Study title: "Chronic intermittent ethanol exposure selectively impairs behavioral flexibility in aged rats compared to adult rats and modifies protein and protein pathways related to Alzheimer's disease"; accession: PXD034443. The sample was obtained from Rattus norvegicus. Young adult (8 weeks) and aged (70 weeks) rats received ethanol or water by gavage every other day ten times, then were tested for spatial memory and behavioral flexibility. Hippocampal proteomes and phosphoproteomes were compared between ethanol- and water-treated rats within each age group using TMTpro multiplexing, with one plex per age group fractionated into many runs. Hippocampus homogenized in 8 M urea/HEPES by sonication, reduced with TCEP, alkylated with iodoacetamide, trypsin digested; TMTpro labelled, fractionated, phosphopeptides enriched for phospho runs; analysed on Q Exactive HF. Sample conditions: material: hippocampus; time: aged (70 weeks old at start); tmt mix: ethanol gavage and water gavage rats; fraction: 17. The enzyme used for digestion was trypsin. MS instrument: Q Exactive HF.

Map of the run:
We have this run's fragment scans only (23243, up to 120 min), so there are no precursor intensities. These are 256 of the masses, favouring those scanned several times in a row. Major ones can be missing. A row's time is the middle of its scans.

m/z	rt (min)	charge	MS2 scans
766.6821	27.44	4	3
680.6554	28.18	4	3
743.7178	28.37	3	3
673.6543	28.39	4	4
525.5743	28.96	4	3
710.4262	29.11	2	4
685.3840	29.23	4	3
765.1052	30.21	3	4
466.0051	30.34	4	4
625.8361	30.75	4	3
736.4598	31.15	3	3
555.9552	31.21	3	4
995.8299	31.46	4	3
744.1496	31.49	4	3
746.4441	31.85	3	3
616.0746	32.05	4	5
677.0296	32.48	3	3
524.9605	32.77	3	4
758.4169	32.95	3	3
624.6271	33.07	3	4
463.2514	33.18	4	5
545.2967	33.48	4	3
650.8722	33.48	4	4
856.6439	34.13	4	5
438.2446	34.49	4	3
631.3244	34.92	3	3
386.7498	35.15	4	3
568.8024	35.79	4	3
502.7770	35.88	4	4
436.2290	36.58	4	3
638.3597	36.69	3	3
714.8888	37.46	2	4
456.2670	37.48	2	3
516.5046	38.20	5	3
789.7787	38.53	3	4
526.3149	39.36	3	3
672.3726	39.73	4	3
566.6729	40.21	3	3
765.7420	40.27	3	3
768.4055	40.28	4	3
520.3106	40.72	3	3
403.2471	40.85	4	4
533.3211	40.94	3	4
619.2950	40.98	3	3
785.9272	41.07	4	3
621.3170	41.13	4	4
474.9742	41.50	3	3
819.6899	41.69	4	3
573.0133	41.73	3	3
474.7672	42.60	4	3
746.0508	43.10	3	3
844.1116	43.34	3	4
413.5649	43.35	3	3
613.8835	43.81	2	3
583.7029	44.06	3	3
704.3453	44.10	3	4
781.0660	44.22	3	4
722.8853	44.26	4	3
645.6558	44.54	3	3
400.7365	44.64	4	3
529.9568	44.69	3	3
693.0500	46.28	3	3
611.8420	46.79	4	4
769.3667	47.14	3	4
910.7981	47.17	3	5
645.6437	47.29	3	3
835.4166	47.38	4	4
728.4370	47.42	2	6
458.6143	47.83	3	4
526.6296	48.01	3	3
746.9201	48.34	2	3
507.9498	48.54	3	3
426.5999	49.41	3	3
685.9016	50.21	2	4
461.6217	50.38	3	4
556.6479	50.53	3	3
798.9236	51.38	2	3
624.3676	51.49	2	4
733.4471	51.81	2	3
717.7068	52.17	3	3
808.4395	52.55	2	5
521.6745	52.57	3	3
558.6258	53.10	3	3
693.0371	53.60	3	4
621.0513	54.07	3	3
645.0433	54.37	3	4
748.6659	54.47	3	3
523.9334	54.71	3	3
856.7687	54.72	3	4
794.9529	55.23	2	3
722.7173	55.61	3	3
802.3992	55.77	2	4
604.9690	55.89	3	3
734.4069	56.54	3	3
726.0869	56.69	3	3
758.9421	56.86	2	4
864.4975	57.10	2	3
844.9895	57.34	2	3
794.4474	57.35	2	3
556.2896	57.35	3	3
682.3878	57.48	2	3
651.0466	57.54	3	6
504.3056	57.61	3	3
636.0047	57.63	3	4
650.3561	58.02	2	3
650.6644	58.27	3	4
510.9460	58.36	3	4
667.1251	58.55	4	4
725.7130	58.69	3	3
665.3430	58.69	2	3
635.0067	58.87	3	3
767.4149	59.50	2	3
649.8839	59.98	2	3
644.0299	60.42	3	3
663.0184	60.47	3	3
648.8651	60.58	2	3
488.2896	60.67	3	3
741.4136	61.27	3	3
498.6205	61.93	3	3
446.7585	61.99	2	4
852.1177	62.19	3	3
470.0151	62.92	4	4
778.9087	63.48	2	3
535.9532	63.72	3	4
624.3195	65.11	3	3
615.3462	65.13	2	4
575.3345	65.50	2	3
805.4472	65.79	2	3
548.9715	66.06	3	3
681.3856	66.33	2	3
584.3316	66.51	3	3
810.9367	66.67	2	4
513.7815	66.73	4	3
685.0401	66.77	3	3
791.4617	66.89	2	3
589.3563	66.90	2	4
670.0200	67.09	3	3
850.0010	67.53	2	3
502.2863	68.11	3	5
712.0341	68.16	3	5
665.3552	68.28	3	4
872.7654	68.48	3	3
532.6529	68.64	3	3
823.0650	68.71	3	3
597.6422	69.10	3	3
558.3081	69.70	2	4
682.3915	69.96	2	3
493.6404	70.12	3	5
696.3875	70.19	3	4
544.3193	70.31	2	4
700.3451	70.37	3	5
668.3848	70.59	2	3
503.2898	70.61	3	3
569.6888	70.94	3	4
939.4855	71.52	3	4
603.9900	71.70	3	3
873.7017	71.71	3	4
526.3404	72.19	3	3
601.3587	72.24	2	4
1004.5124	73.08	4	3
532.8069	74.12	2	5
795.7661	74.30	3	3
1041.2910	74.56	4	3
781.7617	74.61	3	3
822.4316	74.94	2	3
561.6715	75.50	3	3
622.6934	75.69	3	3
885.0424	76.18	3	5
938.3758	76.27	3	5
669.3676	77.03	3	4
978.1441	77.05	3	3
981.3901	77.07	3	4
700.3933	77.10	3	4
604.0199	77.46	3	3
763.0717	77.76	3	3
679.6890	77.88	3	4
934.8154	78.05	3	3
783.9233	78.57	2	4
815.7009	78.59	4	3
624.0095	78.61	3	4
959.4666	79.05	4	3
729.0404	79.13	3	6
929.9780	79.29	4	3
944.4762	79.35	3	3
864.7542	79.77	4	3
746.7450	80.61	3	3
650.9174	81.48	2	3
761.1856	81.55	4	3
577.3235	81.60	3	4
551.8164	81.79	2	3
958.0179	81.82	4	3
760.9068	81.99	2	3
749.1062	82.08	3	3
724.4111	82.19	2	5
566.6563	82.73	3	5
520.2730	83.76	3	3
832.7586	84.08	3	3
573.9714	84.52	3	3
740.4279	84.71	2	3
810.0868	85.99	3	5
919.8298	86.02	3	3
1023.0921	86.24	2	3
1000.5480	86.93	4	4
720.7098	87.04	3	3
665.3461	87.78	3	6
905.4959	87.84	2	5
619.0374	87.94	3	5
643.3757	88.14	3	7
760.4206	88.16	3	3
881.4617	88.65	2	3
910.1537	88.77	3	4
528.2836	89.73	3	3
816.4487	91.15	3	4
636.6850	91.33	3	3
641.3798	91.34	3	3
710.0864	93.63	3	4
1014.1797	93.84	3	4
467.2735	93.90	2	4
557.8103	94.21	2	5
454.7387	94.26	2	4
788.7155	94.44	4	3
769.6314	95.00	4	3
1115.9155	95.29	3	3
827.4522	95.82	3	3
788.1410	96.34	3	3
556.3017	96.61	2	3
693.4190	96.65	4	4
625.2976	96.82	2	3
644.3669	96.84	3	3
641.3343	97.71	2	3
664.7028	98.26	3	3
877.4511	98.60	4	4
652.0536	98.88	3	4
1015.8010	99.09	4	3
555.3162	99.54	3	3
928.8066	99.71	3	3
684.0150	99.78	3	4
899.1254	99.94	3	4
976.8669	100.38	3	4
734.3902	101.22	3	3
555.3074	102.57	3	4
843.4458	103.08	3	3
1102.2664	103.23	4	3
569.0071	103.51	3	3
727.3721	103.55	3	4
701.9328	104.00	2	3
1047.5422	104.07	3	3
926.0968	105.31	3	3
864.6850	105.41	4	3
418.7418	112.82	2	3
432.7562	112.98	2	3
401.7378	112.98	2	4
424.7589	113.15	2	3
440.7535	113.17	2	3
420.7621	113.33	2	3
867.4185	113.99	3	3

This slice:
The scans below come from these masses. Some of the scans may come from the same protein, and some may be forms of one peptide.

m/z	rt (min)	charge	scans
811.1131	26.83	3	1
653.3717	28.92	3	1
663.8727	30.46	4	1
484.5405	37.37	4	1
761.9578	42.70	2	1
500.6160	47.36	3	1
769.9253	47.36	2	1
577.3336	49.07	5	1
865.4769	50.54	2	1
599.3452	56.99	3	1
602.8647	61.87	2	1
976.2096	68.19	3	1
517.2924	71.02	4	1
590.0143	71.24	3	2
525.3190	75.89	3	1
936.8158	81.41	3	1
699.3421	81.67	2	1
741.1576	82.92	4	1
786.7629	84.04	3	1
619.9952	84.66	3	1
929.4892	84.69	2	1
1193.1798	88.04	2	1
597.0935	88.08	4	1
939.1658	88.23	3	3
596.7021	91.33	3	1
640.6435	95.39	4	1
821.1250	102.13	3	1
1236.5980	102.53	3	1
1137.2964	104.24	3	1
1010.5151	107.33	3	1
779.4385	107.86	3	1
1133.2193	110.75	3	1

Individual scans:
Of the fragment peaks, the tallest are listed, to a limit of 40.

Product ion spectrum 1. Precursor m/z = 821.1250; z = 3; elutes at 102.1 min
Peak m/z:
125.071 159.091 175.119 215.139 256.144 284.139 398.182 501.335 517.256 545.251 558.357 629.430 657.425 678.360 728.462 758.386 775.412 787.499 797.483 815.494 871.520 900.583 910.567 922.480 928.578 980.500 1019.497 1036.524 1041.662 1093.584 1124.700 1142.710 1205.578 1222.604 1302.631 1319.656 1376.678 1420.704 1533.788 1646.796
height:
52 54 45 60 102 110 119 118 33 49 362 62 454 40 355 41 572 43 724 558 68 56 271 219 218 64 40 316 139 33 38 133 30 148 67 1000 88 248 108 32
Peak identities: {"159.091": "immonium W", "175.119": "y1", "215.139": "int IT", "256.144": "int PW-28", "284.139": "int PW", "398.182": "int PWN", "501.335": "b2", "545.251": "int PWNF", "558.357": "b3", "629.430": "a4", "657.425": "b4", "678.360": "y6", "728.462": "b5", "758.386": "y7-17", "775.412": "y7", "787.499": "a6", "797.483": "b6-18", "815.494": "b6", "900.583": "a7", "910.567": "b7-18", "922.480": "y8", "928.578": "b7", "1019.497": "y9-17", "1036.524": "y9", "1041.662": "b8", "1124.700": "b9-18", "1142.710": "b9", "1205.578": "y10-17", "1222.604": "y10", "1302.631": "y11-17", "1319.656": "y11", "1420.704": "y12", "1533.788": "y13"}
Top hit: [TMTpro]-PVGVASIITPWNFPSAMITR
P(correct): 99%
Source protein: Succinate-semialdehyde dehydrogenase, mitochondrial (Aldh5a1, P51650)

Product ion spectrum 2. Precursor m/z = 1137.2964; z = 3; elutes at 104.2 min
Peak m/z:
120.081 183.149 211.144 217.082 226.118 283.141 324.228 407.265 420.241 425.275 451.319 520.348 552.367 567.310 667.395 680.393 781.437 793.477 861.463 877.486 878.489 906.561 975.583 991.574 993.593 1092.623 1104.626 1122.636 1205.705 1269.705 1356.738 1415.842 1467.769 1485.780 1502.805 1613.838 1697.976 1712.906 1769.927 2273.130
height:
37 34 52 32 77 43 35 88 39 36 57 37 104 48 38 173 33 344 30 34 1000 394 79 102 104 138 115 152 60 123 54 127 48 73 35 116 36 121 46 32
Peak identities: {"120.081": "immonium F", "183.149": "int PL-28", "211.144": "int PL", "217.082": "int SE", "226.118": "int PQ", "283.141": "int GPQ", "324.228": "int PLL", "420.241": "b1", "425.275": "int PLLT", "451.319": "y1", "552.367": "y2", "567.310": "b2", "667.395": "y3", "680.393": "b3", "781.437": "y4", "793.477": "b4", "861.463": "y5-17", "878.489": "y5", "906.561": "b5", "975.583": "b6-18", "991.574": "y6", "993.593": "b6", "1092.623": "y7", "1104.626": "b7-18", "1122.636": "b7", "1205.705": "y8", "1269.705": "b8", "1356.738": "b9", "1415.842": "y10", "1467.769": "b10-18", "1485.780": "b10", "1613.838": "b11", "1697.976": "y13", "1712.906": "b12", "1769.927": "b13"}
Top hit: [TMTpro]-DFILISEFSEQVGPQPLLTIPNDTK[TMTpro]
P(correct): 99%
Source protein: SMCR8-C9orf72 complex subunit (Smcr8, D3ZJR6)

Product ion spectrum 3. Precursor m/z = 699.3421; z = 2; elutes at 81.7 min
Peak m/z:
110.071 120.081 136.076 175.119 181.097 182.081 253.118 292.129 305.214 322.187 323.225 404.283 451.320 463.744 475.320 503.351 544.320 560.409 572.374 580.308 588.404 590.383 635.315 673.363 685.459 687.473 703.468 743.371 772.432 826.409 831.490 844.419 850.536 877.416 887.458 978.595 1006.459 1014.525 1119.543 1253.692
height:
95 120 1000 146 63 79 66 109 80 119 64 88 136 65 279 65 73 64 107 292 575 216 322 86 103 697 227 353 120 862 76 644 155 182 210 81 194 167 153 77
Peak identities: {"136.076": "immonium Y", "182.081": "y1", "253.118": "y2", "305.214": "whole tag", "580.308": "b3", "743.371": "b4", "826.409": "b5-18", "844.419": "b5", "1014.525": "b7"}
Top hit: [TMTpro]-SGMYTVAMAY
P(correct): 99%
Source protein: 26S proteasome non-ATPase regulatory subunit 1 (Psmd1, O88761)

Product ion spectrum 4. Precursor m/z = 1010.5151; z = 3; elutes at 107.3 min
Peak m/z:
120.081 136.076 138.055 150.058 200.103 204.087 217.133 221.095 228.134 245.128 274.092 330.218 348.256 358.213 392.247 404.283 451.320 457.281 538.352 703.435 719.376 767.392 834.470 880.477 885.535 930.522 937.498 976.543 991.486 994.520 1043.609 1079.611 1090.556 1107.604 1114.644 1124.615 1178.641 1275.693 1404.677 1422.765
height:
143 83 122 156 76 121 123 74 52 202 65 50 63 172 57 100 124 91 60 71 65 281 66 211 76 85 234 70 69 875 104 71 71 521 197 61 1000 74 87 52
Peak identities: {"120.081": "immonium F", "150.058": "y1", "200.103": "int QA", "217.133": "int PF-28", "221.095": "y2", "228.134": "int LGG", "245.128": "int PF", "358.213": "int PFI", "404.283": "b1", "457.281": "int PFIV", "719.376": "int PFIVFD", "767.392": "b4", "880.477": "b5", "930.522": "b7-64", "937.498": "b6", "994.520": "b7", "1043.609": "b8-64", "1079.611": "a8", "1107.604": "b8", "1114.644": "b9-64", "1178.641": "b9", "1275.693": "b10", "1422.765": "b11"}
Top hit: [TMTpro]-VSM[Oxidation]ELGGLAPFIVFDSANVDQAVAGAM
P(correct): 90%
Source protein: Succinate-semialdehyde dehydrogenase, mitochondrial (Aldh5a1, P51650)

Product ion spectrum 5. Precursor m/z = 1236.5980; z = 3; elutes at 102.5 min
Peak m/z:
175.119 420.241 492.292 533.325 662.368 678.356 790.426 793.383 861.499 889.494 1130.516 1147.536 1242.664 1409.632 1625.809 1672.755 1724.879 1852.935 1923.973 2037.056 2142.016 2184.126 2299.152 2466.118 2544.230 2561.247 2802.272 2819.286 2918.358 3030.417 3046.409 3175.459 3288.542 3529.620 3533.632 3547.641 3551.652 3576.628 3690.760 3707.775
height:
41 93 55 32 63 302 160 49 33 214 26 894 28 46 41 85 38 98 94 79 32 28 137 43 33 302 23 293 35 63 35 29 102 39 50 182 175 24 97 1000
Peak identities: no assignments
Top hit: none found

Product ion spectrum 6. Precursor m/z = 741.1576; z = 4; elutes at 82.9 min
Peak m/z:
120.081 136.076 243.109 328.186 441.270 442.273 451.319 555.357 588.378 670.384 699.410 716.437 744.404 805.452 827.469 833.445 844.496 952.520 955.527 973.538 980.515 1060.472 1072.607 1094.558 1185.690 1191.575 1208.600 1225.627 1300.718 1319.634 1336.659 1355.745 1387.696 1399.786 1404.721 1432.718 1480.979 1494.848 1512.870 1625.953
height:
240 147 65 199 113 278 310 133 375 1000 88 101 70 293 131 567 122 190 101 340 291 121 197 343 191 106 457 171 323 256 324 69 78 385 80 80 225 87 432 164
Peak identities: {"120.081": "immonium F", "136.076": "immonium Y", "243.109": "int NQ", "328.186": "int IVD", "441.270": "int IIVD", "442.273": "b1", "451.319": "y1", "555.357": "b2", "588.378": "y2", "670.384": "b3", "699.410": "y3-17", "716.437": "y3", "805.452": "a4", "827.469": "y4-17", "833.445": "b4", "844.496": "y4", "952.520": "a5", "955.527": "y5-18", "973.538": "y5", "980.515": "b5", "1072.607": "y6", "1094.558": "b6", "1185.690": "y7", "1191.575": "b7-17", "1208.600": "b7", "1300.718": "y8", "1319.634": "b8-17", "1336.659": "b8", "1399.786": "y9", "1432.718": "b9-17", "1494.848": "y10-18", "1512.870": "y10", "1625.953": "y11"}
Top hit: [TMTpro]-HIDYFNNQIIVDLVEQQHK[TMTpro]
P(correct): 99%
Source protein: Unconventional myosin-Id (Myo1d, Q63357)

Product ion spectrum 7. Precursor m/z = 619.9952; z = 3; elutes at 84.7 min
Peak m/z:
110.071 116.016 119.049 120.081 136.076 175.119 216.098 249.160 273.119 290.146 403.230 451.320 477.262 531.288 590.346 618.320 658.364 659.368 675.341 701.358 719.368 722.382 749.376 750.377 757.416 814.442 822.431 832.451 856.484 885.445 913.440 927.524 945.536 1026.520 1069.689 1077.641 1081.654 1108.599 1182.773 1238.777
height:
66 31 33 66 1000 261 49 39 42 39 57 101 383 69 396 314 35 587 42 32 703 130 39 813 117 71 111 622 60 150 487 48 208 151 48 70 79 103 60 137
Peak identities: {"136.076": "immonium Y", "175.119": "y1", "216.098": "int SQ", "273.119": "y2-17", "290.146": "y2", "403.230": "y3", "477.262": "b2", "531.288": "y4", "590.346": "b3", "618.320": "y5", "701.358": "y6-18", "719.368": "y6", "722.382": "a4", "750.377": "b4", "814.442": "y7-18", "832.451": "y7", "885.445": "a5", "913.440": "b5", "927.524": "y8-18", "945.536": "y8", "1026.520": "b6", "1108.599": "y9"}
Top hit: [TMTpro]-GDLC[Carbamidomethyl]YLLTSQIDR
P(correct): 99%
Source protein: SMCR8-C9orf72 complex subunit (Smcr8, D3ZJR6)

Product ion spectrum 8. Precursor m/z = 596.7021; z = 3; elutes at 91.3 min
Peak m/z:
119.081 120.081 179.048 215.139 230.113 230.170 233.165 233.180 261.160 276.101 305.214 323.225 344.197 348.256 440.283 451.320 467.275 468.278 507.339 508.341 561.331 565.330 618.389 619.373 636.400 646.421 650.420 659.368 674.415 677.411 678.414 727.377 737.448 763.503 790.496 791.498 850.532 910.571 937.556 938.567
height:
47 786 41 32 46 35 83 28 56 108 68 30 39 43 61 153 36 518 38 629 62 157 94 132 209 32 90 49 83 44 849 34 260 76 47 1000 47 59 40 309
Peak identities: {"120.081": "immonium F", "215.139": "int LT", "230.113": "int TQ", "233.165": "int LF-28", "261.160": "int LF", "305.214": "whole tag", "440.283": "a1", "451.320": "y1", "468.278": "b1", "508.341": "y2", "565.330": "b2", "618.389": "y3-18", "619.373": "y3-17", "636.400": "y3", "650.420": "a3", "678.414": "b3", "737.448": "y4", "763.503": "a4", "791.498": "b4", "850.532": "y5", "910.571": "a5", "938.567": "b5"}
Top hit: [TMTpro]-YPILFLTQGK[TMTpro]
P(correct): 99%
Source protein: Glycerophosphocholine phosphodiesterase GPCPD1 (Gpcpd1, Q80VJ4)

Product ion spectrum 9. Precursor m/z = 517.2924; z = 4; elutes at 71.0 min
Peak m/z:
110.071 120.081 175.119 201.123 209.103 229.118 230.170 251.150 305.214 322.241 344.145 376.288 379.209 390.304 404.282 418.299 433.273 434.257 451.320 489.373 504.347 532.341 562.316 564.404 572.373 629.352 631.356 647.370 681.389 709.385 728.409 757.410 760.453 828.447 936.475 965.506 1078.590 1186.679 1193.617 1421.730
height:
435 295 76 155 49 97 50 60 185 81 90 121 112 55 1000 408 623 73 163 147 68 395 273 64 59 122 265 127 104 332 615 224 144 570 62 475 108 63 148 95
Peak identities: {"110.071": "immonium H", "120.081": "immonium F", "175.119": "y1", "201.123": "int LD-28", "209.103": "int HA", "229.118": "int LD", "251.150": "int LH", "305.214": "whole tag", "344.145": "int DID", "379.209": "y3", "433.273": "b1", "504.347": "a2", "532.341": "b2", "629.352": "y5", "757.410": "y6", "760.453": "b4", "828.447": "y7", "965.506": "y8", "1078.590": "y9", "1193.617": "y10", "1421.730": "y12"}
Top hit: [TMTpro]-QVLDIDLHAQIHFGR
P(correct): 99%
Source protein: Gephyrin (Gphn, Q03555)

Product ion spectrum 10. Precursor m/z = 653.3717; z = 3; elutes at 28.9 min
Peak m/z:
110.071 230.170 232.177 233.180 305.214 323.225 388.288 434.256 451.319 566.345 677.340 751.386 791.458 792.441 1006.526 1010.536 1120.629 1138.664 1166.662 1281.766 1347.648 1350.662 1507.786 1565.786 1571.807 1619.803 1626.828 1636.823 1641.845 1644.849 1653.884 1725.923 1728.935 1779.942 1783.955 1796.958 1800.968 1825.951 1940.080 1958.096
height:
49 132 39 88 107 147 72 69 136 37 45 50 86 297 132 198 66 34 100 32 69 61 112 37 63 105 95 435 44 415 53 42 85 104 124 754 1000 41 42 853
Peak identities: {"305.214": "whole tag", "434.256": "b1", "451.319": "y1", "566.345": "y2", "677.340": "b3", "792.441": "y4", "1138.664": "a5", "1166.662": "b5", "1281.766": "y6", "1507.786": "b8", "1958.096": "prec"}
Top hit: [TMTpro]-ENEGK[TMTpro]PEN[Deamidated]K[TMTpro]
P(correct): 75%
Source protein: Transcription elongation factor A like 5 (Tceal5, M0RDJ7), if the peptide is right

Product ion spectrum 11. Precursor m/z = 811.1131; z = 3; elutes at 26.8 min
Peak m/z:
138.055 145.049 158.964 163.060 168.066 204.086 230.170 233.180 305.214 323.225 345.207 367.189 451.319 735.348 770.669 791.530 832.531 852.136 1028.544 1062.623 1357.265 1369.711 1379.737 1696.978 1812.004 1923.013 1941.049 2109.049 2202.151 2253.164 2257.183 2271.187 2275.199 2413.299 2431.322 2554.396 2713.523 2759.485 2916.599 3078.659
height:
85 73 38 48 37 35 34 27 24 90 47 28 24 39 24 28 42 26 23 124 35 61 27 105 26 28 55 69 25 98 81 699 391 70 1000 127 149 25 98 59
Peak identities: {"305.214": "whole tag", "735.348": "b4", "832.531": "y5", "1028.544": "y13^2", "1062.623": "y7", "1369.711": "b7", "1696.978": "y10", "1812.004": "y11", "1941.049": "y12", "2431.322": "prec"}
Top hit: [TMTpro]-ADEDK[TMTpro]SDTEGK[TMTpro]PAR
P(correct): 90%
Source protein: Transcription elongation factor A like 5 (Tceal5, M0RDJ7)

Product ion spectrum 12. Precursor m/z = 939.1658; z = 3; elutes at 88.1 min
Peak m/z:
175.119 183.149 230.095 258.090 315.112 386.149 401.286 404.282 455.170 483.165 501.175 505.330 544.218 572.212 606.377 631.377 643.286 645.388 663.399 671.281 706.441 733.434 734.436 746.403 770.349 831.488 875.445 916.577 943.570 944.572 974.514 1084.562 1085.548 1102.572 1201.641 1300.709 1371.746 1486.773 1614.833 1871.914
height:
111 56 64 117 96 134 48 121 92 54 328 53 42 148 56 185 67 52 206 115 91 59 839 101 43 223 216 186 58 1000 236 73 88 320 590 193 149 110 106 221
Peak identities: {"175.119": "y1", "230.095": "int PC[Carbamidomethyl]-28", "258.090": "int PC[Carbamidomethyl]", "315.112": "int PC[Carbamidomethyl]G", "386.149": "int PC[Carbamidomethyl]GA", "401.286": "y3", "404.282": "b1", "501.175": "int PC[Carbamidomethyl]GAD", "505.330": "b2", "572.212": "int PC[Carbamidomethyl]GADA", "606.377": "b3", "631.377": "y5", "645.388": "b4-18", "663.399": "b4", "706.441": "a5", "734.436": "b5", "746.403": "y6", "831.488": "b6", "875.445": "y7", "916.577": "a7", "944.572": "b7", "974.514": "y8", "1084.562": "y9-18", "1085.548": "y9-17", "1102.572": "y9", "1300.709": "y11", "1371.746": "y12", "1486.773": "y13", "1614.833": "b14", "1871.914": "y17"}
Top hit: [TMTpro]-VTTGAPIPC[Carbamidomethyl]GADAVVQVEDTELIR
P(correct): 99%
Source protein: Gephyrin (Gphn, Q03555)

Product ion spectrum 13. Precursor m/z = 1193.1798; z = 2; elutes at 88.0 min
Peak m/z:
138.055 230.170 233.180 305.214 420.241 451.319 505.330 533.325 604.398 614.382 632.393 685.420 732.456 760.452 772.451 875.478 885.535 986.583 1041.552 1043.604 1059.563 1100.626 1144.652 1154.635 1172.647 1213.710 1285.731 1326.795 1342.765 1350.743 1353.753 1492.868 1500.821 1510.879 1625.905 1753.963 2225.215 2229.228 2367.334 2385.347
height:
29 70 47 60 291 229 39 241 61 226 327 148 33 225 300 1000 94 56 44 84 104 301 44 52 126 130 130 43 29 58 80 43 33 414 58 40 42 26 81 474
Peak identities: {"305.214": "whole tag", "420.241": "b1", "451.319": "y1", "505.330": "a2", "533.325": "b2", "604.398": "a3", "614.382": "y2", "632.393": "b3", "685.420": "y3", "732.456": "a4", "760.452": "b4", "772.451": "y4", "875.478": "b5", "885.535": "y5", "986.583": "y6", "1041.552": "b7-18", "1043.604": "y7", "1059.563": "b7", "1100.626": "y8", "1144.652": "a8", "1154.635": "b8-18", "1172.647": "b8", "1213.710": "y9", "1285.731": "b9", "1326.795": "y10", "1492.868": "y12-18", "1500.821": "b12", "1510.879": "y12", "1625.905": "y13", "1753.963": "y14", "2385.347": "prec"}
Top hit: [TMTpro]-DLVQDPSLLGGTISAYK[TMTpro]
P(correct): 99%
Source protein: Gephyrin (Gphn, Q03555)

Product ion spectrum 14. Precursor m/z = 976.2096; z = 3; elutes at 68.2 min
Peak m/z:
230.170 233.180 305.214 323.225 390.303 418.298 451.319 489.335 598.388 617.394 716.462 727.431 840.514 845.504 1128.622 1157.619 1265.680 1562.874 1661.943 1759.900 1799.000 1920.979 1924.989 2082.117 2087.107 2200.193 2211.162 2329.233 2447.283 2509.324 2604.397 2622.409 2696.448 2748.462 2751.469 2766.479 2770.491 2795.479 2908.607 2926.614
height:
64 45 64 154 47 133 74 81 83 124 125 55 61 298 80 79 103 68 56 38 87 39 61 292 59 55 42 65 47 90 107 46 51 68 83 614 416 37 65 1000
Peak identities: no assignments
Top hit: no confident match

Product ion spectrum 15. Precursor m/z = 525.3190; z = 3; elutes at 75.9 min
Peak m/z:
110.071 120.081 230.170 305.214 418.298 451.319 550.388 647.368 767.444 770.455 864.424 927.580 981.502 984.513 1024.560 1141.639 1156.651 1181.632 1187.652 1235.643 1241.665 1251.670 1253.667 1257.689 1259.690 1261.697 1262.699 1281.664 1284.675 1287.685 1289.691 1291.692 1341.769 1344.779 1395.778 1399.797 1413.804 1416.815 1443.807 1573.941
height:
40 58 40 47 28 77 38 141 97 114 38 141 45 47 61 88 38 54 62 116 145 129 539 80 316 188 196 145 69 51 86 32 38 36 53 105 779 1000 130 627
Peak identities: {"305.214": "whole tag", "418.298": "b1", "451.319": "y1", "550.388": "y2", "647.368": "b3", "927.580": "y5", "1024.560": "b6", "1156.651": "y7", "1573.941": "prec"}
Top hit: [TMTpro]-INDIIEVK[TMTpro], carrying a sodium ion in place of a proton (+21.982 Da) at an undetermined site
P(correct): 40%
Source protein: Unconventional myosin-Id (Myo1d, Q63357), if the peptide is right

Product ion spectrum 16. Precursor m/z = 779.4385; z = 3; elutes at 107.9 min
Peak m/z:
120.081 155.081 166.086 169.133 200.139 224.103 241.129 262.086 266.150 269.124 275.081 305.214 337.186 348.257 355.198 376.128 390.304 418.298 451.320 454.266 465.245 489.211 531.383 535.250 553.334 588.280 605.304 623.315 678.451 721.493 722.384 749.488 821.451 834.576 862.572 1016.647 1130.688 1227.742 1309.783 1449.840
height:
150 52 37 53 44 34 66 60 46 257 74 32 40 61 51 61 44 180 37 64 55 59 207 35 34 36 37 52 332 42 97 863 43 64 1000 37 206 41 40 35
Peak identities: {"120.081": "immonium F", "155.081": "int PG", "166.086": "y1", "262.086": "int TC[Carbamidomethyl]", "269.124": "int PGN", "275.081": "int C[Carbamidomethyl]N", "305.214": "whole tag", "355.198": "int PVSA", "376.128": "int TC[Carbamidomethyl]N", "390.304": "a1", "418.298": "b1", "454.266": "int PVSAV", "465.245": "int PGNPV", "489.211": "int TC[Carbamidomethyl]NL", "531.383": "b2", "553.334": "int PVSAVV", "678.451": "b3", "721.493": "a4", "749.488": "b4", "834.576": "a5", "862.572": "b5", "1016.647": "b7", "1130.688": "b8", "1227.742": "b9", "1309.783": "b10-17"}
Top hit: [TMTpro]-IIFALPGNPVSAVVTC[Carbamidomethyl]NLF
P(correct): 99%
Source protein: Gephyrin (Gphn, Q03555)

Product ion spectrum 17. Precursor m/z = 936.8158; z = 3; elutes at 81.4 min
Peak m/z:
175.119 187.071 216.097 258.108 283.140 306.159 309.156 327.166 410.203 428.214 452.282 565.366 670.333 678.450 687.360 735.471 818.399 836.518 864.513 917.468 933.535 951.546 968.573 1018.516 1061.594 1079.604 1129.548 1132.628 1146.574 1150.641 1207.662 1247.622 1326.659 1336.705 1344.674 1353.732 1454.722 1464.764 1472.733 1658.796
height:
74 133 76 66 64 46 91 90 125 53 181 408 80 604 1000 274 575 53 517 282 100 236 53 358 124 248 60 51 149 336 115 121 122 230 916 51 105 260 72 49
Peak identities: {"175.119": "y1", "187.071": "int GE", "216.097": "int SQ", "258.108": "int EQ", "283.140": "int PGQ", "306.159": "y2", "309.156": "int QPT-18", "327.166": "int QPT", "428.214": "int PTQT", "452.282": "b1", "565.366": "b2", "670.333": "y6-17", "678.450": "b3", "687.360": "y6", "735.471": "b4", "818.399": "y7", "836.518": "a5", "864.513": "b5", "917.468": "y8", "933.535": "b6-18", "951.546": "b6", "1018.516": "y9", "1061.594": "b7-18", "1079.604": "b7", "1129.548": "y10-17", "1132.628": "b8-18", "1146.574": "y10", "1150.641": "b8", "1207.662": "b9", "1247.622": "y11", "1326.659": "y12-18", "1336.705": "b10", "1344.674": "y12", "1454.722": "y13-18", "1464.764": "b11", "1472.733": "y13", "1658.796": "y15"}
Top hit: [TMTpro]-FIIGESQAGEQPTQTVMPGQVMR
P(correct): 99%
Source protein: Gephyrin (Gphn, Q03555)

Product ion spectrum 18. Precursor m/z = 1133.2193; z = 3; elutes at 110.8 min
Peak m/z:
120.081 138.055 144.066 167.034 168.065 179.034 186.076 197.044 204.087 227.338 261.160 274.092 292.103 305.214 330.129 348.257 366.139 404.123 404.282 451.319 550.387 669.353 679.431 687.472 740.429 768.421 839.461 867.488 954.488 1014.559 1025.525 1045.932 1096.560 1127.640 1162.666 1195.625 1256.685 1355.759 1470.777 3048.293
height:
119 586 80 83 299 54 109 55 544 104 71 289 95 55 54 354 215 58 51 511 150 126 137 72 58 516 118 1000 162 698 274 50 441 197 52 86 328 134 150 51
Peak identities: {"120.081": "immonium F", "261.160": "int FL", "305.214": "whole tag", "330.129": "int DVD", "404.123": "int DC[Carbamidomethyl]Q", "451.319": "y1", "550.387": "y2", "669.353": "b3", "679.431": "y3", "740.429": "a4", "768.421": "b4", "839.461": "y4", "867.488": "b5", "954.488": "y5", "1014.559": "b6", "1025.525": "y6", "1096.560": "y7", "1127.640": "b7", "1195.625": "y8", "1256.685": "b8", "1355.759": "b9", "1470.777": "b10"}
Top hit: [TMTpro]-YSNVVFLEVDVDDC[Carbamidomethyl]QDVAADC[Carbamidomethyl]EVK[TMTpro]
P(correct): 99%
Source protein: Thioredoxin (Txn, P11232)

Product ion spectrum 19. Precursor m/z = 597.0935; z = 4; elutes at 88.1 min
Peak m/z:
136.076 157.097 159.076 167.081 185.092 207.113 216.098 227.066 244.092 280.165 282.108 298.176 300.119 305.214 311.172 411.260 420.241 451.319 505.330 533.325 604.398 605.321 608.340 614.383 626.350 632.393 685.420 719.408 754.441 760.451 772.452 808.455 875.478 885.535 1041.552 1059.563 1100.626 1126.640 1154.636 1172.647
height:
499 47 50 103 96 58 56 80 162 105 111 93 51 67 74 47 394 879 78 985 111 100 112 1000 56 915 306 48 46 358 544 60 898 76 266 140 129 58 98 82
The same neutral mass as scan 13, in a different charge state and at about the same time. Recurring here: scan 13's b7, b8, y1, y2, y3, y4, y5 and y8.
Peak identities: {"136.076": "immonium Y", "157.097": "int PS-28", "159.076": "int GT", "167.081": "int PS-18", "185.092": "int PS", "216.098": "int GGT", "244.092": "int QD", "280.165": "int PSL-18", "282.108": "int DPS-18", "298.176": "int PSL", "300.119": "int DPS", "305.214": "whole tag", "411.260": "int PSLL", "420.241": "b1", "451.319": "y1", "505.330": "a2", "533.325": "b2", "604.398": "a3", "614.383": "y2", "632.393": "b3", "685.420": "y3", "754.441": "y4-18", "760.451": "b4", "772.452": "y4", "875.478": "b5", "885.535": "y5", "1041.552": "b7-18", "1059.563": "b7", "1100.626": "y8", "1154.636": "b8-18", "1172.647": "b8"}
Top hit: [TMTpro]-DLVQDPSLLGGTISAYK[TMTpro]
P(correct): 99%
Source protein: Gephyrin (Gphn, Q03555)

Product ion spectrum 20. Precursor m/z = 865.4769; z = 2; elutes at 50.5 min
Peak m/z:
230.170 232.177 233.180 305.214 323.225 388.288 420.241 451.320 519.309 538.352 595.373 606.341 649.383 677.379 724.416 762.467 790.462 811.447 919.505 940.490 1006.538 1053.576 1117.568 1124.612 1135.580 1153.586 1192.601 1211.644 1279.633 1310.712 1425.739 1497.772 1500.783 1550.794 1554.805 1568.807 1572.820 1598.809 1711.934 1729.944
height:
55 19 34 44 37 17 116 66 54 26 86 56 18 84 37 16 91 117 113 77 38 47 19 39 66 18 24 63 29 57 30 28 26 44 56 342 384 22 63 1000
Peak identities: {"305.214": "whole tag", "420.241": "b1", "451.320": "y1", "519.309": "b2", "538.352": "y2", "595.373": "y3", "606.341": "b3", "649.383": "a4", "677.379": "b4", "724.416": "y4", "762.467": "a5", "790.462": "b5", "811.447": "y5", "919.505": "b6", "940.490": "y6", "1006.538": "b7", "1053.576": "y7", "1117.568": "b8-18", "1124.612": "y8", "1135.580": "b8", "1192.601": "b9", "1211.644": "y9", "1279.633": "b10", "1310.712": "y10", "1729.944": "prec"}
Top hit: [TMTpro]-DVSALESEGSK[TMTpro]
P(correct): 99%
Source protein: C-Jun-amino-terminal kinase-interacting protein 4 (Spag9, A0A0G2K6E8)

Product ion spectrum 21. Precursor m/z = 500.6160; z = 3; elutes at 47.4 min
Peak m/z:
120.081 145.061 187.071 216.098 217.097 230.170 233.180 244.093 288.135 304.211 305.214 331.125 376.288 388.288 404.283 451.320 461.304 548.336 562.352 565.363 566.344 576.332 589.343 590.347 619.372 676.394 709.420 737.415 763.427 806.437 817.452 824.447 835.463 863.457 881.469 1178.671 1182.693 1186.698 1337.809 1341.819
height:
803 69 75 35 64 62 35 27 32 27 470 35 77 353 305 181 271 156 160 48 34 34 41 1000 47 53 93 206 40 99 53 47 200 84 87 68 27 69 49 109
Peak identities: {"120.081": "immonium F", "145.061": "int SG", "187.071": "int GE", "216.098": "int SGA", "305.214": "whole tag", "376.288": "a1", "404.283": "b1", "451.320": "y1", "461.304": "b2", "548.336": "y2", "562.352": "a3", "590.347": "b3", "619.372": "y3", "676.394": "y4", "709.420": "a4", "737.415": "b4", "763.427": "y5", "806.437": "b5-18", "824.447": "b5", "863.457": "b6-18", "881.469": "b6"}
Top hit: [TMTpro]-VGEFSGAN[Ammonia-loss]K[TMTpro]
P(correct): 70%
Source protein: Thioredoxin (Txn, P11232), if the peptide is right

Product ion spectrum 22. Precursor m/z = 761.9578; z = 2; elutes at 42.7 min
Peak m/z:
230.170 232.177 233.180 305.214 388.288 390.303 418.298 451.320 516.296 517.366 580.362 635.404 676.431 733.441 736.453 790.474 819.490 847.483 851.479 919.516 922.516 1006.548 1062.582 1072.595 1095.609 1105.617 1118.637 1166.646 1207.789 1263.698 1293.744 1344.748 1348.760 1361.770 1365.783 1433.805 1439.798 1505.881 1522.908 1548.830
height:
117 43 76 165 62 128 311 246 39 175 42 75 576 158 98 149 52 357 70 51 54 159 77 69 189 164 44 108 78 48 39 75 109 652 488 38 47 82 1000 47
Peak identities: {"305.214": "whole tag", "390.303": "a1", "418.298": "b1", "451.320": "y1", "517.366": "b2", "676.431": "y3", "733.441": "b4", "790.474": "y4", "819.490": "a5", "847.483": "b5", "919.516": "y5", "1006.548": "y6", "1072.595": "b7", "1105.617": "y7", "1522.908": "prec"}
Top hit: [TMTpro]-IVSENPQK[TMTpro]
P(correct): 99%
Source protein: Acyl-CoA synthetase family member 3 (Acsf3, D3ZUX7)
Further peaks fit a co-eluting peptide: [TMTpro]-EK[TMTpro]DDAPVADGVEK[TMTpro] (3+, m/z 762.43): y2 580.362, y4 736.453, y5 851.479, y6 922.516, y8 1118.637

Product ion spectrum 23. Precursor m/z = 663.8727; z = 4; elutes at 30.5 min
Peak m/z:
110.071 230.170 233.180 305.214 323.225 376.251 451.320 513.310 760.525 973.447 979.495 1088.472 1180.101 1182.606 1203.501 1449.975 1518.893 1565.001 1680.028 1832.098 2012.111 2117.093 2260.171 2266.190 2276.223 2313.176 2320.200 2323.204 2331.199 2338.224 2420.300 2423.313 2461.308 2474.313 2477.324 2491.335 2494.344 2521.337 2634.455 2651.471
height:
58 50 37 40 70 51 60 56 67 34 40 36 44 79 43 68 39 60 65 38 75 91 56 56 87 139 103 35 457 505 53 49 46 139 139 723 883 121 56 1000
Peak identities: {"110.071": "immonium H", "305.214": "whole tag", "376.251": "b1", "451.320": "y1", "513.310": "b2", "760.525": "y4", "973.447": "b6", "1088.472": "b7", "1203.501": "b8", "1449.975": "y7", "1565.001": "y8", "1680.028": "y9", "2012.111": "y12"}
Top hit: [TMTpro]-AHQC[Carbamidomethyl]GDDDK[TMTpro]TRPLVK[TMTpro]
P(correct): 90%
Source protein: RCG51149 (Trir, A6IY38)

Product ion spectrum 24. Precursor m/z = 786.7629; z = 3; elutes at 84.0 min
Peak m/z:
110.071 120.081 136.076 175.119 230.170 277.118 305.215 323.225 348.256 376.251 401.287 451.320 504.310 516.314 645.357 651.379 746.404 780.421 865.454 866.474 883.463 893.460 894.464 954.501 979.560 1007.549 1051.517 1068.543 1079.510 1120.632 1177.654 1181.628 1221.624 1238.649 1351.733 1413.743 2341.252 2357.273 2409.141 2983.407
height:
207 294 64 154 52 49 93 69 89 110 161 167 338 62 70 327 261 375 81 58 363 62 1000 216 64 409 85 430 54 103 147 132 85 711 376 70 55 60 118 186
Peak identities: {"110.071": "immonium H", "120.081": "immonium F", "175.119": "y1", "277.118": "int FE", "305.215": "whole tag", "348.256": "a1", "376.251": "b1", "401.287": "y3", "504.310": "b2", "516.314": "y4", "645.357": "y5", "651.379": "b3", "746.404": "y6", "780.421": "b4", "865.454": "y7-18", "866.474": "a5", "883.463": "y7", "894.464": "b5", "954.501": "y8", "1007.549": "b6", "1051.517": "y9-17", "1068.543": "y9", "1120.632": "b7", "1177.654": "b8", "1181.628": "y10", "1221.624": "y11-17", "1238.649": "y11", "1351.733": "y12"}
Top hit: [TMTpro]-AQFENILGINAHTEDLLR
P(correct): 99%
Source protein: Glycerophosphocholine phosphodiesterase GPCPD1 (Gpcpd1, Q80VJ4)

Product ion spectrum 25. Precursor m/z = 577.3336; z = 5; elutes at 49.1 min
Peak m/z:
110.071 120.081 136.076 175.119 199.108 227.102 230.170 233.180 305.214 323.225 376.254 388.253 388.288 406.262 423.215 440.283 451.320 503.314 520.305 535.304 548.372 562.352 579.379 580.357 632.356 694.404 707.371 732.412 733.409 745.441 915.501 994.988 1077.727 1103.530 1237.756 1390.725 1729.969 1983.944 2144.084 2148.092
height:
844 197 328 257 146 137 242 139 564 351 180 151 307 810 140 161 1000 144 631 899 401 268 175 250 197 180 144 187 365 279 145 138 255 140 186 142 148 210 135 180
Peak identities: {"110.071": "immonium H", "199.108": "int EP-28", "227.102": "int EP", "305.214": "whole tag", "406.262": "b1", "451.320": "y1", "535.304": "b2", "548.372": "y2", "632.356": "b3", "745.441": "b4", "1077.727": "y4", "1237.756": "y5"}
Top hit: [TMTpro]-TEPLQALPEGPAHC[Carbamidomethyl]PK[TMTpro]PK[TMTpro]
P(correct): 90%
Source protein: Protein dispatched homolog 2 (Disp2, D3ZBZ6)

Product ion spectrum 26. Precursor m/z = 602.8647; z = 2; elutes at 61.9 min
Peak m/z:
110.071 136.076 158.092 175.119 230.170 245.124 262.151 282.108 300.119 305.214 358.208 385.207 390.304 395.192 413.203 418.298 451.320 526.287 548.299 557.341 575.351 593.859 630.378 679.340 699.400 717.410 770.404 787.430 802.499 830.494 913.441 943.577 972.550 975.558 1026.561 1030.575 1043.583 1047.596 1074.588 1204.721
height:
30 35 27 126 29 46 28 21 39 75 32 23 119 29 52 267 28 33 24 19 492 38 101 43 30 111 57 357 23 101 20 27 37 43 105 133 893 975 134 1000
Peak identities: {"158.092": "y1-17", "175.119": "y1", "245.124": "y2-17", "262.151": "y2", "282.108": "int PDS-18", "300.119": "int PDS", "305.214": "whole tag", "358.208": "y3-17", "390.304": "a1", "413.203": "int PDSI", "418.298": "b1", "526.287": "int PDSII", "557.341": "y5-18", "575.351": "y5", "593.859": "prec-18^2", "630.378": "b3", "699.400": "b4-18", "717.410": "b4", "770.404": "y7-17", "787.430": "y7", "802.499": "a5", "830.494": "b5", "943.577": "b6", "1204.721": "prec"}
Top hit: [TMTpro]-IPDSIISR
P(correct): 99%
Source protein: Gephyrin (Gphn, Q03555)

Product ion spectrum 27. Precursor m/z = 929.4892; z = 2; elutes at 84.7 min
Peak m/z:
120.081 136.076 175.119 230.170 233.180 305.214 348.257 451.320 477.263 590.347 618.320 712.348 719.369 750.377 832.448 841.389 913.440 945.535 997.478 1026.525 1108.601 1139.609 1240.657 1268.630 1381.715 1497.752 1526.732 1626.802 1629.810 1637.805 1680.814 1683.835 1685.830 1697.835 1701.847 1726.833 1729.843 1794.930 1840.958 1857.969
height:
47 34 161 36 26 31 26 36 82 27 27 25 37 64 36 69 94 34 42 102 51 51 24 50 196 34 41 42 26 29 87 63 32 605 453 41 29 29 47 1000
Same neutral mass as scan 7, in a different charge state and at about the same time. The peaks in common include scan 7's b5, b6, y1, y5, y6, y7, y8 and y9.
Peak identities: {"136.076": "immonium Y", "175.119": "y1", "305.214": "whole tag", "477.263": "b2", "590.347": "b3", "618.320": "y5", "719.369": "y6", "750.377": "b4", "832.448": "y7", "913.440": "b5", "945.535": "y8", "1026.525": "b6", "1108.601": "y9", "1139.609": "b7", "1240.657": "b8", "1268.630": "y10", "1381.715": "y11", "1857.969": "prec"}
Top hit: [TMTpro]-GDLC[Carbamidomethyl]YLLTSQIDR
P(correct): 99%
Source protein: SMCR8-C9orf72 complex subunit (Smcr8, D3ZJR6)

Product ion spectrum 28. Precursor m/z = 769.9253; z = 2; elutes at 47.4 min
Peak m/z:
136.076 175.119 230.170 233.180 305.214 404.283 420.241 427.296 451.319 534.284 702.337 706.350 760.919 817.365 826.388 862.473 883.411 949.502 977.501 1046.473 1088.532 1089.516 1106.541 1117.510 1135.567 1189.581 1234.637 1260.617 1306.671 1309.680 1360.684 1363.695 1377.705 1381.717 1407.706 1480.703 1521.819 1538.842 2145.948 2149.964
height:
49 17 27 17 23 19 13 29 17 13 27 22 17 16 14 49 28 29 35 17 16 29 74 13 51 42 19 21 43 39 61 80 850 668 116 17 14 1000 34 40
Peak identities: no assignments
Top hit: not identified

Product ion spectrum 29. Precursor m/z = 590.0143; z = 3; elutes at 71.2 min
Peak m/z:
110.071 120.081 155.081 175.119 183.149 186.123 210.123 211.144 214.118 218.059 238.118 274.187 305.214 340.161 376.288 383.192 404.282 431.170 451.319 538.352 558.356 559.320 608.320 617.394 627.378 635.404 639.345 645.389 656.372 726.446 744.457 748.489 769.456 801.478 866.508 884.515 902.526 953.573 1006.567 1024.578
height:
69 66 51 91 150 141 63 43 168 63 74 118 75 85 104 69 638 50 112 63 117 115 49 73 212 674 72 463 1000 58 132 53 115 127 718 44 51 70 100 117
Peak identities: {"155.081": "int PG", "175.119": "y1", "183.149": "int PL-28", "211.144": "int PL", "274.187": "y2", "305.214": "whole tag", "376.288": "a1", "383.192": "int PGVE", "404.282": "b1", "558.356": "b3", "559.320": "y5", "617.394": "a4", "627.378": "b4-18", "639.345": "y6-17", "645.389": "b4", "656.372": "y6", "726.446": "b5-18", "744.457": "b5", "769.456": "y7", "801.478": "b6", "866.508": "y8", "884.515": "b7-18", "902.526": "b7", "1006.567": "y10-18", "1024.578": "y10"}
Top hit: [TMTpro]-VPGSVGTPLPGVEVR
P(correct): 99%
Source protein: Acyl-CoA synthetase family member 3 (Acsf3, D3ZUX7)

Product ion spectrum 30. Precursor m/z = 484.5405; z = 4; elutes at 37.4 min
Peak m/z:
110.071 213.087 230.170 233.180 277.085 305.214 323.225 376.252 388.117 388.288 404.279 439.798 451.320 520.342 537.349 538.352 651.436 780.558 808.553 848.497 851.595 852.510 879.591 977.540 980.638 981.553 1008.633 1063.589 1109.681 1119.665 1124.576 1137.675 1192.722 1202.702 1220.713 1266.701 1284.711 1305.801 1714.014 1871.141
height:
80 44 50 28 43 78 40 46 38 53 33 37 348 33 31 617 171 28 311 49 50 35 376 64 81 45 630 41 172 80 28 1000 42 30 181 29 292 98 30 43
Peak identities: {"277.085": "int EM[Oxidation]", "305.214": "whole tag", "376.252": "b1", "451.320": "y1", "520.342": "y2-18", "538.352": "y2", "651.436": "y3", "780.558": "a2", "808.553": "b2", "851.595": "a3", "879.591": "b3", "980.638": "a4", "1008.633": "b4", "1063.589": "y7-64", "1109.681": "a5", "1119.665": "b5-18", "1137.675": "b5", "1220.713": "b6-64", "1266.701": "b6-18", "1284.711": "b6"}
Top hit: [TMTpro]-AK[TMTpro]AEEM[Oxidation]LSK[TMTpro]
P(correct): 99%
Source protein: Growth factor receptor-bound protein 2 (Grb2, P62994)

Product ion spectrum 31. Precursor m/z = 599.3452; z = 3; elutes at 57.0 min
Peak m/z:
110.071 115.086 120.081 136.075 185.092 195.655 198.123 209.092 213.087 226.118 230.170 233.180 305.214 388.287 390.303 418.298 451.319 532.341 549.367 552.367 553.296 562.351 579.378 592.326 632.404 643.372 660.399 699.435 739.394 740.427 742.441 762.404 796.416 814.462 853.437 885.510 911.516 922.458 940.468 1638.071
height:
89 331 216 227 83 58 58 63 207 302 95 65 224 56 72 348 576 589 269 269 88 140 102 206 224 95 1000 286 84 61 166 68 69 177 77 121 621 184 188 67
Peak identities: {"120.081": "immonium F", "185.092": "int PD-28", "198.123": "int QP-28", "213.087": "int PD", "226.118": "int QP", "305.214": "whole tag", "390.303": "a1", "418.298": "b1", "451.319": "y1", "532.341": "b2", "552.367": "y2", "632.404": "a3", "643.372": "b3-17", "660.399": "b3", "699.435": "y3", "740.427": "b4-17", "814.462": "y4", "885.510": "b5", "911.516": "y5"}
Top hit: [TMTpro]-LNQPQPDFTK[TMTpro]
P(correct): 99%
Source protein: Unconventional myosin-Id (Myo1d, Q63357)

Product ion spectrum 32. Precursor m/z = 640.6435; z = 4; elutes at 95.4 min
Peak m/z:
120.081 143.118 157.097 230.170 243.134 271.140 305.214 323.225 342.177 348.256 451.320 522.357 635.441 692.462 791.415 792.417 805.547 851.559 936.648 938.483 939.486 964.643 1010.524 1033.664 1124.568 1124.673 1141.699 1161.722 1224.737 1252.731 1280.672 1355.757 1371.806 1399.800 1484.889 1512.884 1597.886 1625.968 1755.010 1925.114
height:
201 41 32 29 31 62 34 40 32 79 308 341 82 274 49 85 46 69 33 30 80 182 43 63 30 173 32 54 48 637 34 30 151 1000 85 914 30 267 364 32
Peak identities: {"120.081": "immonium F", "243.134": "int IE", "305.214": "whole tag", "451.320": "y1", "522.357": "y2", "635.441": "y3", "692.462": "y4", "805.547": "y5", "851.559": "b2", "936.648": "a3", "964.643": "b3", "1124.673": "b4", "1224.737": "a5", "1252.731": "b5", "1371.806": "a6", "1399.800": "b6", "1484.889": "a7", "1512.884": "b7", "1625.968": "b8", "1755.010": "b9", "1925.114": "b11"}
Top hit: [TMTpro]-K[TMTpro]NIC[Carbamidomethyl]QFLIEIGLAK[TMTpro]
P(correct): 99%
Source protein: Eukaryotic translation initiation factor 1 (Eif1, A0ABK0KVZ2)

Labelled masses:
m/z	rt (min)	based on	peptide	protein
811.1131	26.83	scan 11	[TMTpro]-ADEDK[TMTpro]SDTEGK[TMTpro]PAR	Tceal5
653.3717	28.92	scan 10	[TMTpro]-ENEGK[TMTpro]PEN[Deamidated]K[TMTpro] (uncertain)	Tceal5, if the peptide is right
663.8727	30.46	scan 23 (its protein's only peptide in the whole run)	[TMTpro]-AHQC[Carbamidomethyl]GDDDK[TMTpro]TRPLVK[TMTpro]	Trir (rests on one peptide)
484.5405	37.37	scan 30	[TMTpro]-AK[TMTpro]AEEM[Oxidation]LSK[TMTpro]	Grb2
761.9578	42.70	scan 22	[TMTpro]-IVSENPQK[TMTpro]	Acsf3
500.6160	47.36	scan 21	[TMTpro]-VGEFSGAN[Ammonia-loss]K[TMTpro] (uncertain)	Txn, if the peptide is right
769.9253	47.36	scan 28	unassigned	-
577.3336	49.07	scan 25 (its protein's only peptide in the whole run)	[TMTpro]-TEPLQALPEGPAHC[Carbamidomethyl]PK[TMTpro]PK[TMTpro]	Disp2 (rests on one peptide)
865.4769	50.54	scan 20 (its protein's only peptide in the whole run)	[TMTpro]-DVSALESEGSK[TMTpro]	Spag9 (rests on one peptide)
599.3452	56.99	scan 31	[TMTpro]-LNQPQPDFTK[TMTpro]	Myo1d
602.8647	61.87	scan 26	[TMTpro]-IPDSIISR	Gphn
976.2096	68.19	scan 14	unassigned	-
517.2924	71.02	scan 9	[TMTpro]-QVLDIDLHAQIHFGR	Gphn
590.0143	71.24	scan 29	[TMTpro]-VPGSVGTPLPGVEVR	Acsf3
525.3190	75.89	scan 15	[TMTpro]-INDIIEVK[TMTpro], carrying a sodium ion in place of a proton (+21.982 Da) at an undetermined site (only a guess)	Myo1d, if the peptide is right
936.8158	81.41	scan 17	[TMTpro]-FIIGESQAGEQPTQTVMPGQVMR	Gphn
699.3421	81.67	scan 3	[TMTpro]-SGMYTVAMAY	Psmd1
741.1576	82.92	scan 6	[TMTpro]-HIDYFNNQIIVDLVEQQHK[TMTpro]	Myo1d
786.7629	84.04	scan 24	[TMTpro]-AQFENILGINAHTEDLLR	Gpcpd1
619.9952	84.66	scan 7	[TMTpro]-GDLC[Carbamidomethyl]YLLTSQIDR	Smcr8
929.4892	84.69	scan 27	[TMTpro]-GDLC[Carbamidomethyl]YLLTSQIDR	Smcr8
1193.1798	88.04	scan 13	[TMTpro]-DLVQDPSLLGGTISAYK[TMTpro]	Gphn
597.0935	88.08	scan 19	[TMTpro]-DLVQDPSLLGGTISAYK[TMTpro]	Gphn
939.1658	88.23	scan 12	[TMTpro]-VTTGAPIPC[Carbamidomethyl]GADAVVQVEDTELIR	Gphn
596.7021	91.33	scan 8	[TMTpro]-YPILFLTQGK[TMTpro]	Gpcpd1
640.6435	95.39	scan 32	[TMTpro]-K[TMTpro]NIC[Carbamidomethyl]QFLIEIGLAK[TMTpro]	Eif1
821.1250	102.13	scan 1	[TMTpro]-PVGVASIITPWNFPSAMITR	Aldh5a1
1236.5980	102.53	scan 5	unassigned	-
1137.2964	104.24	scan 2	[TMTpro]-DFILISEFSEQVGPQPLLTIPNDTK[TMTpro]	Smcr8
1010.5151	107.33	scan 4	[TMTpro]-VSM[Oxidation]ELGGLAPFIVFDSANVDQAVAGAM	Aldh5a1
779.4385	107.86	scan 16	[TMTpro]-IIFALPGNPVSAVVTC[Carbamidomethyl]NLF	Gphn
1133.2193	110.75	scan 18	[TMTpro]-YSNVVFLEVDVDDC[Carbamidomethyl]QDVAADC[Carbamidomethyl]EVK[TMTpro]	Txn

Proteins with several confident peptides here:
- Scans 1 and 4: 2 peptides of Succinate-semialdehyde dehydrogenase, mitochondrial (Aldh5a1, P51650). These scans cover residues 182-201 and 291-317 of its 523 residues.
- Scans 2, 7 and 27: 2 peptides of SMCR8-C9orf72 complex subunit (Smcr8, D3ZJR6). These scans cover residues 56-80 and 347-359 of its 935 residues.
- Scans 6 and 31: 2 peptides of Unconventional myosin-Id (Myo1d, Q63357). These scans cover residues 432-450 and 985-994 of its 1006 residues. Scan 15 may belong here too.
- Scans 8 and 24: 2 peptides of Glycerophosphocholine phosphodiesterase GPCPD1 (Gpcpd1, Q80VJ4). These scans cover residues 519-528 and 550-567 of its 672 residues.
- Scans 9, 12, 13, 16, 17, 19 and 26: 6 peptides of Gephyrin (Gphn, Q03555). These scans cover residues 41-57, 257-264, 420-466, 616-630 and 652-670 of its 768 residues.
- Scans 22 and 29: 2 peptides of Acyl-CoA synthetase family member 3 (Acsf3, D3ZUX7). These scans cover residues 456-478 of its 666 residues.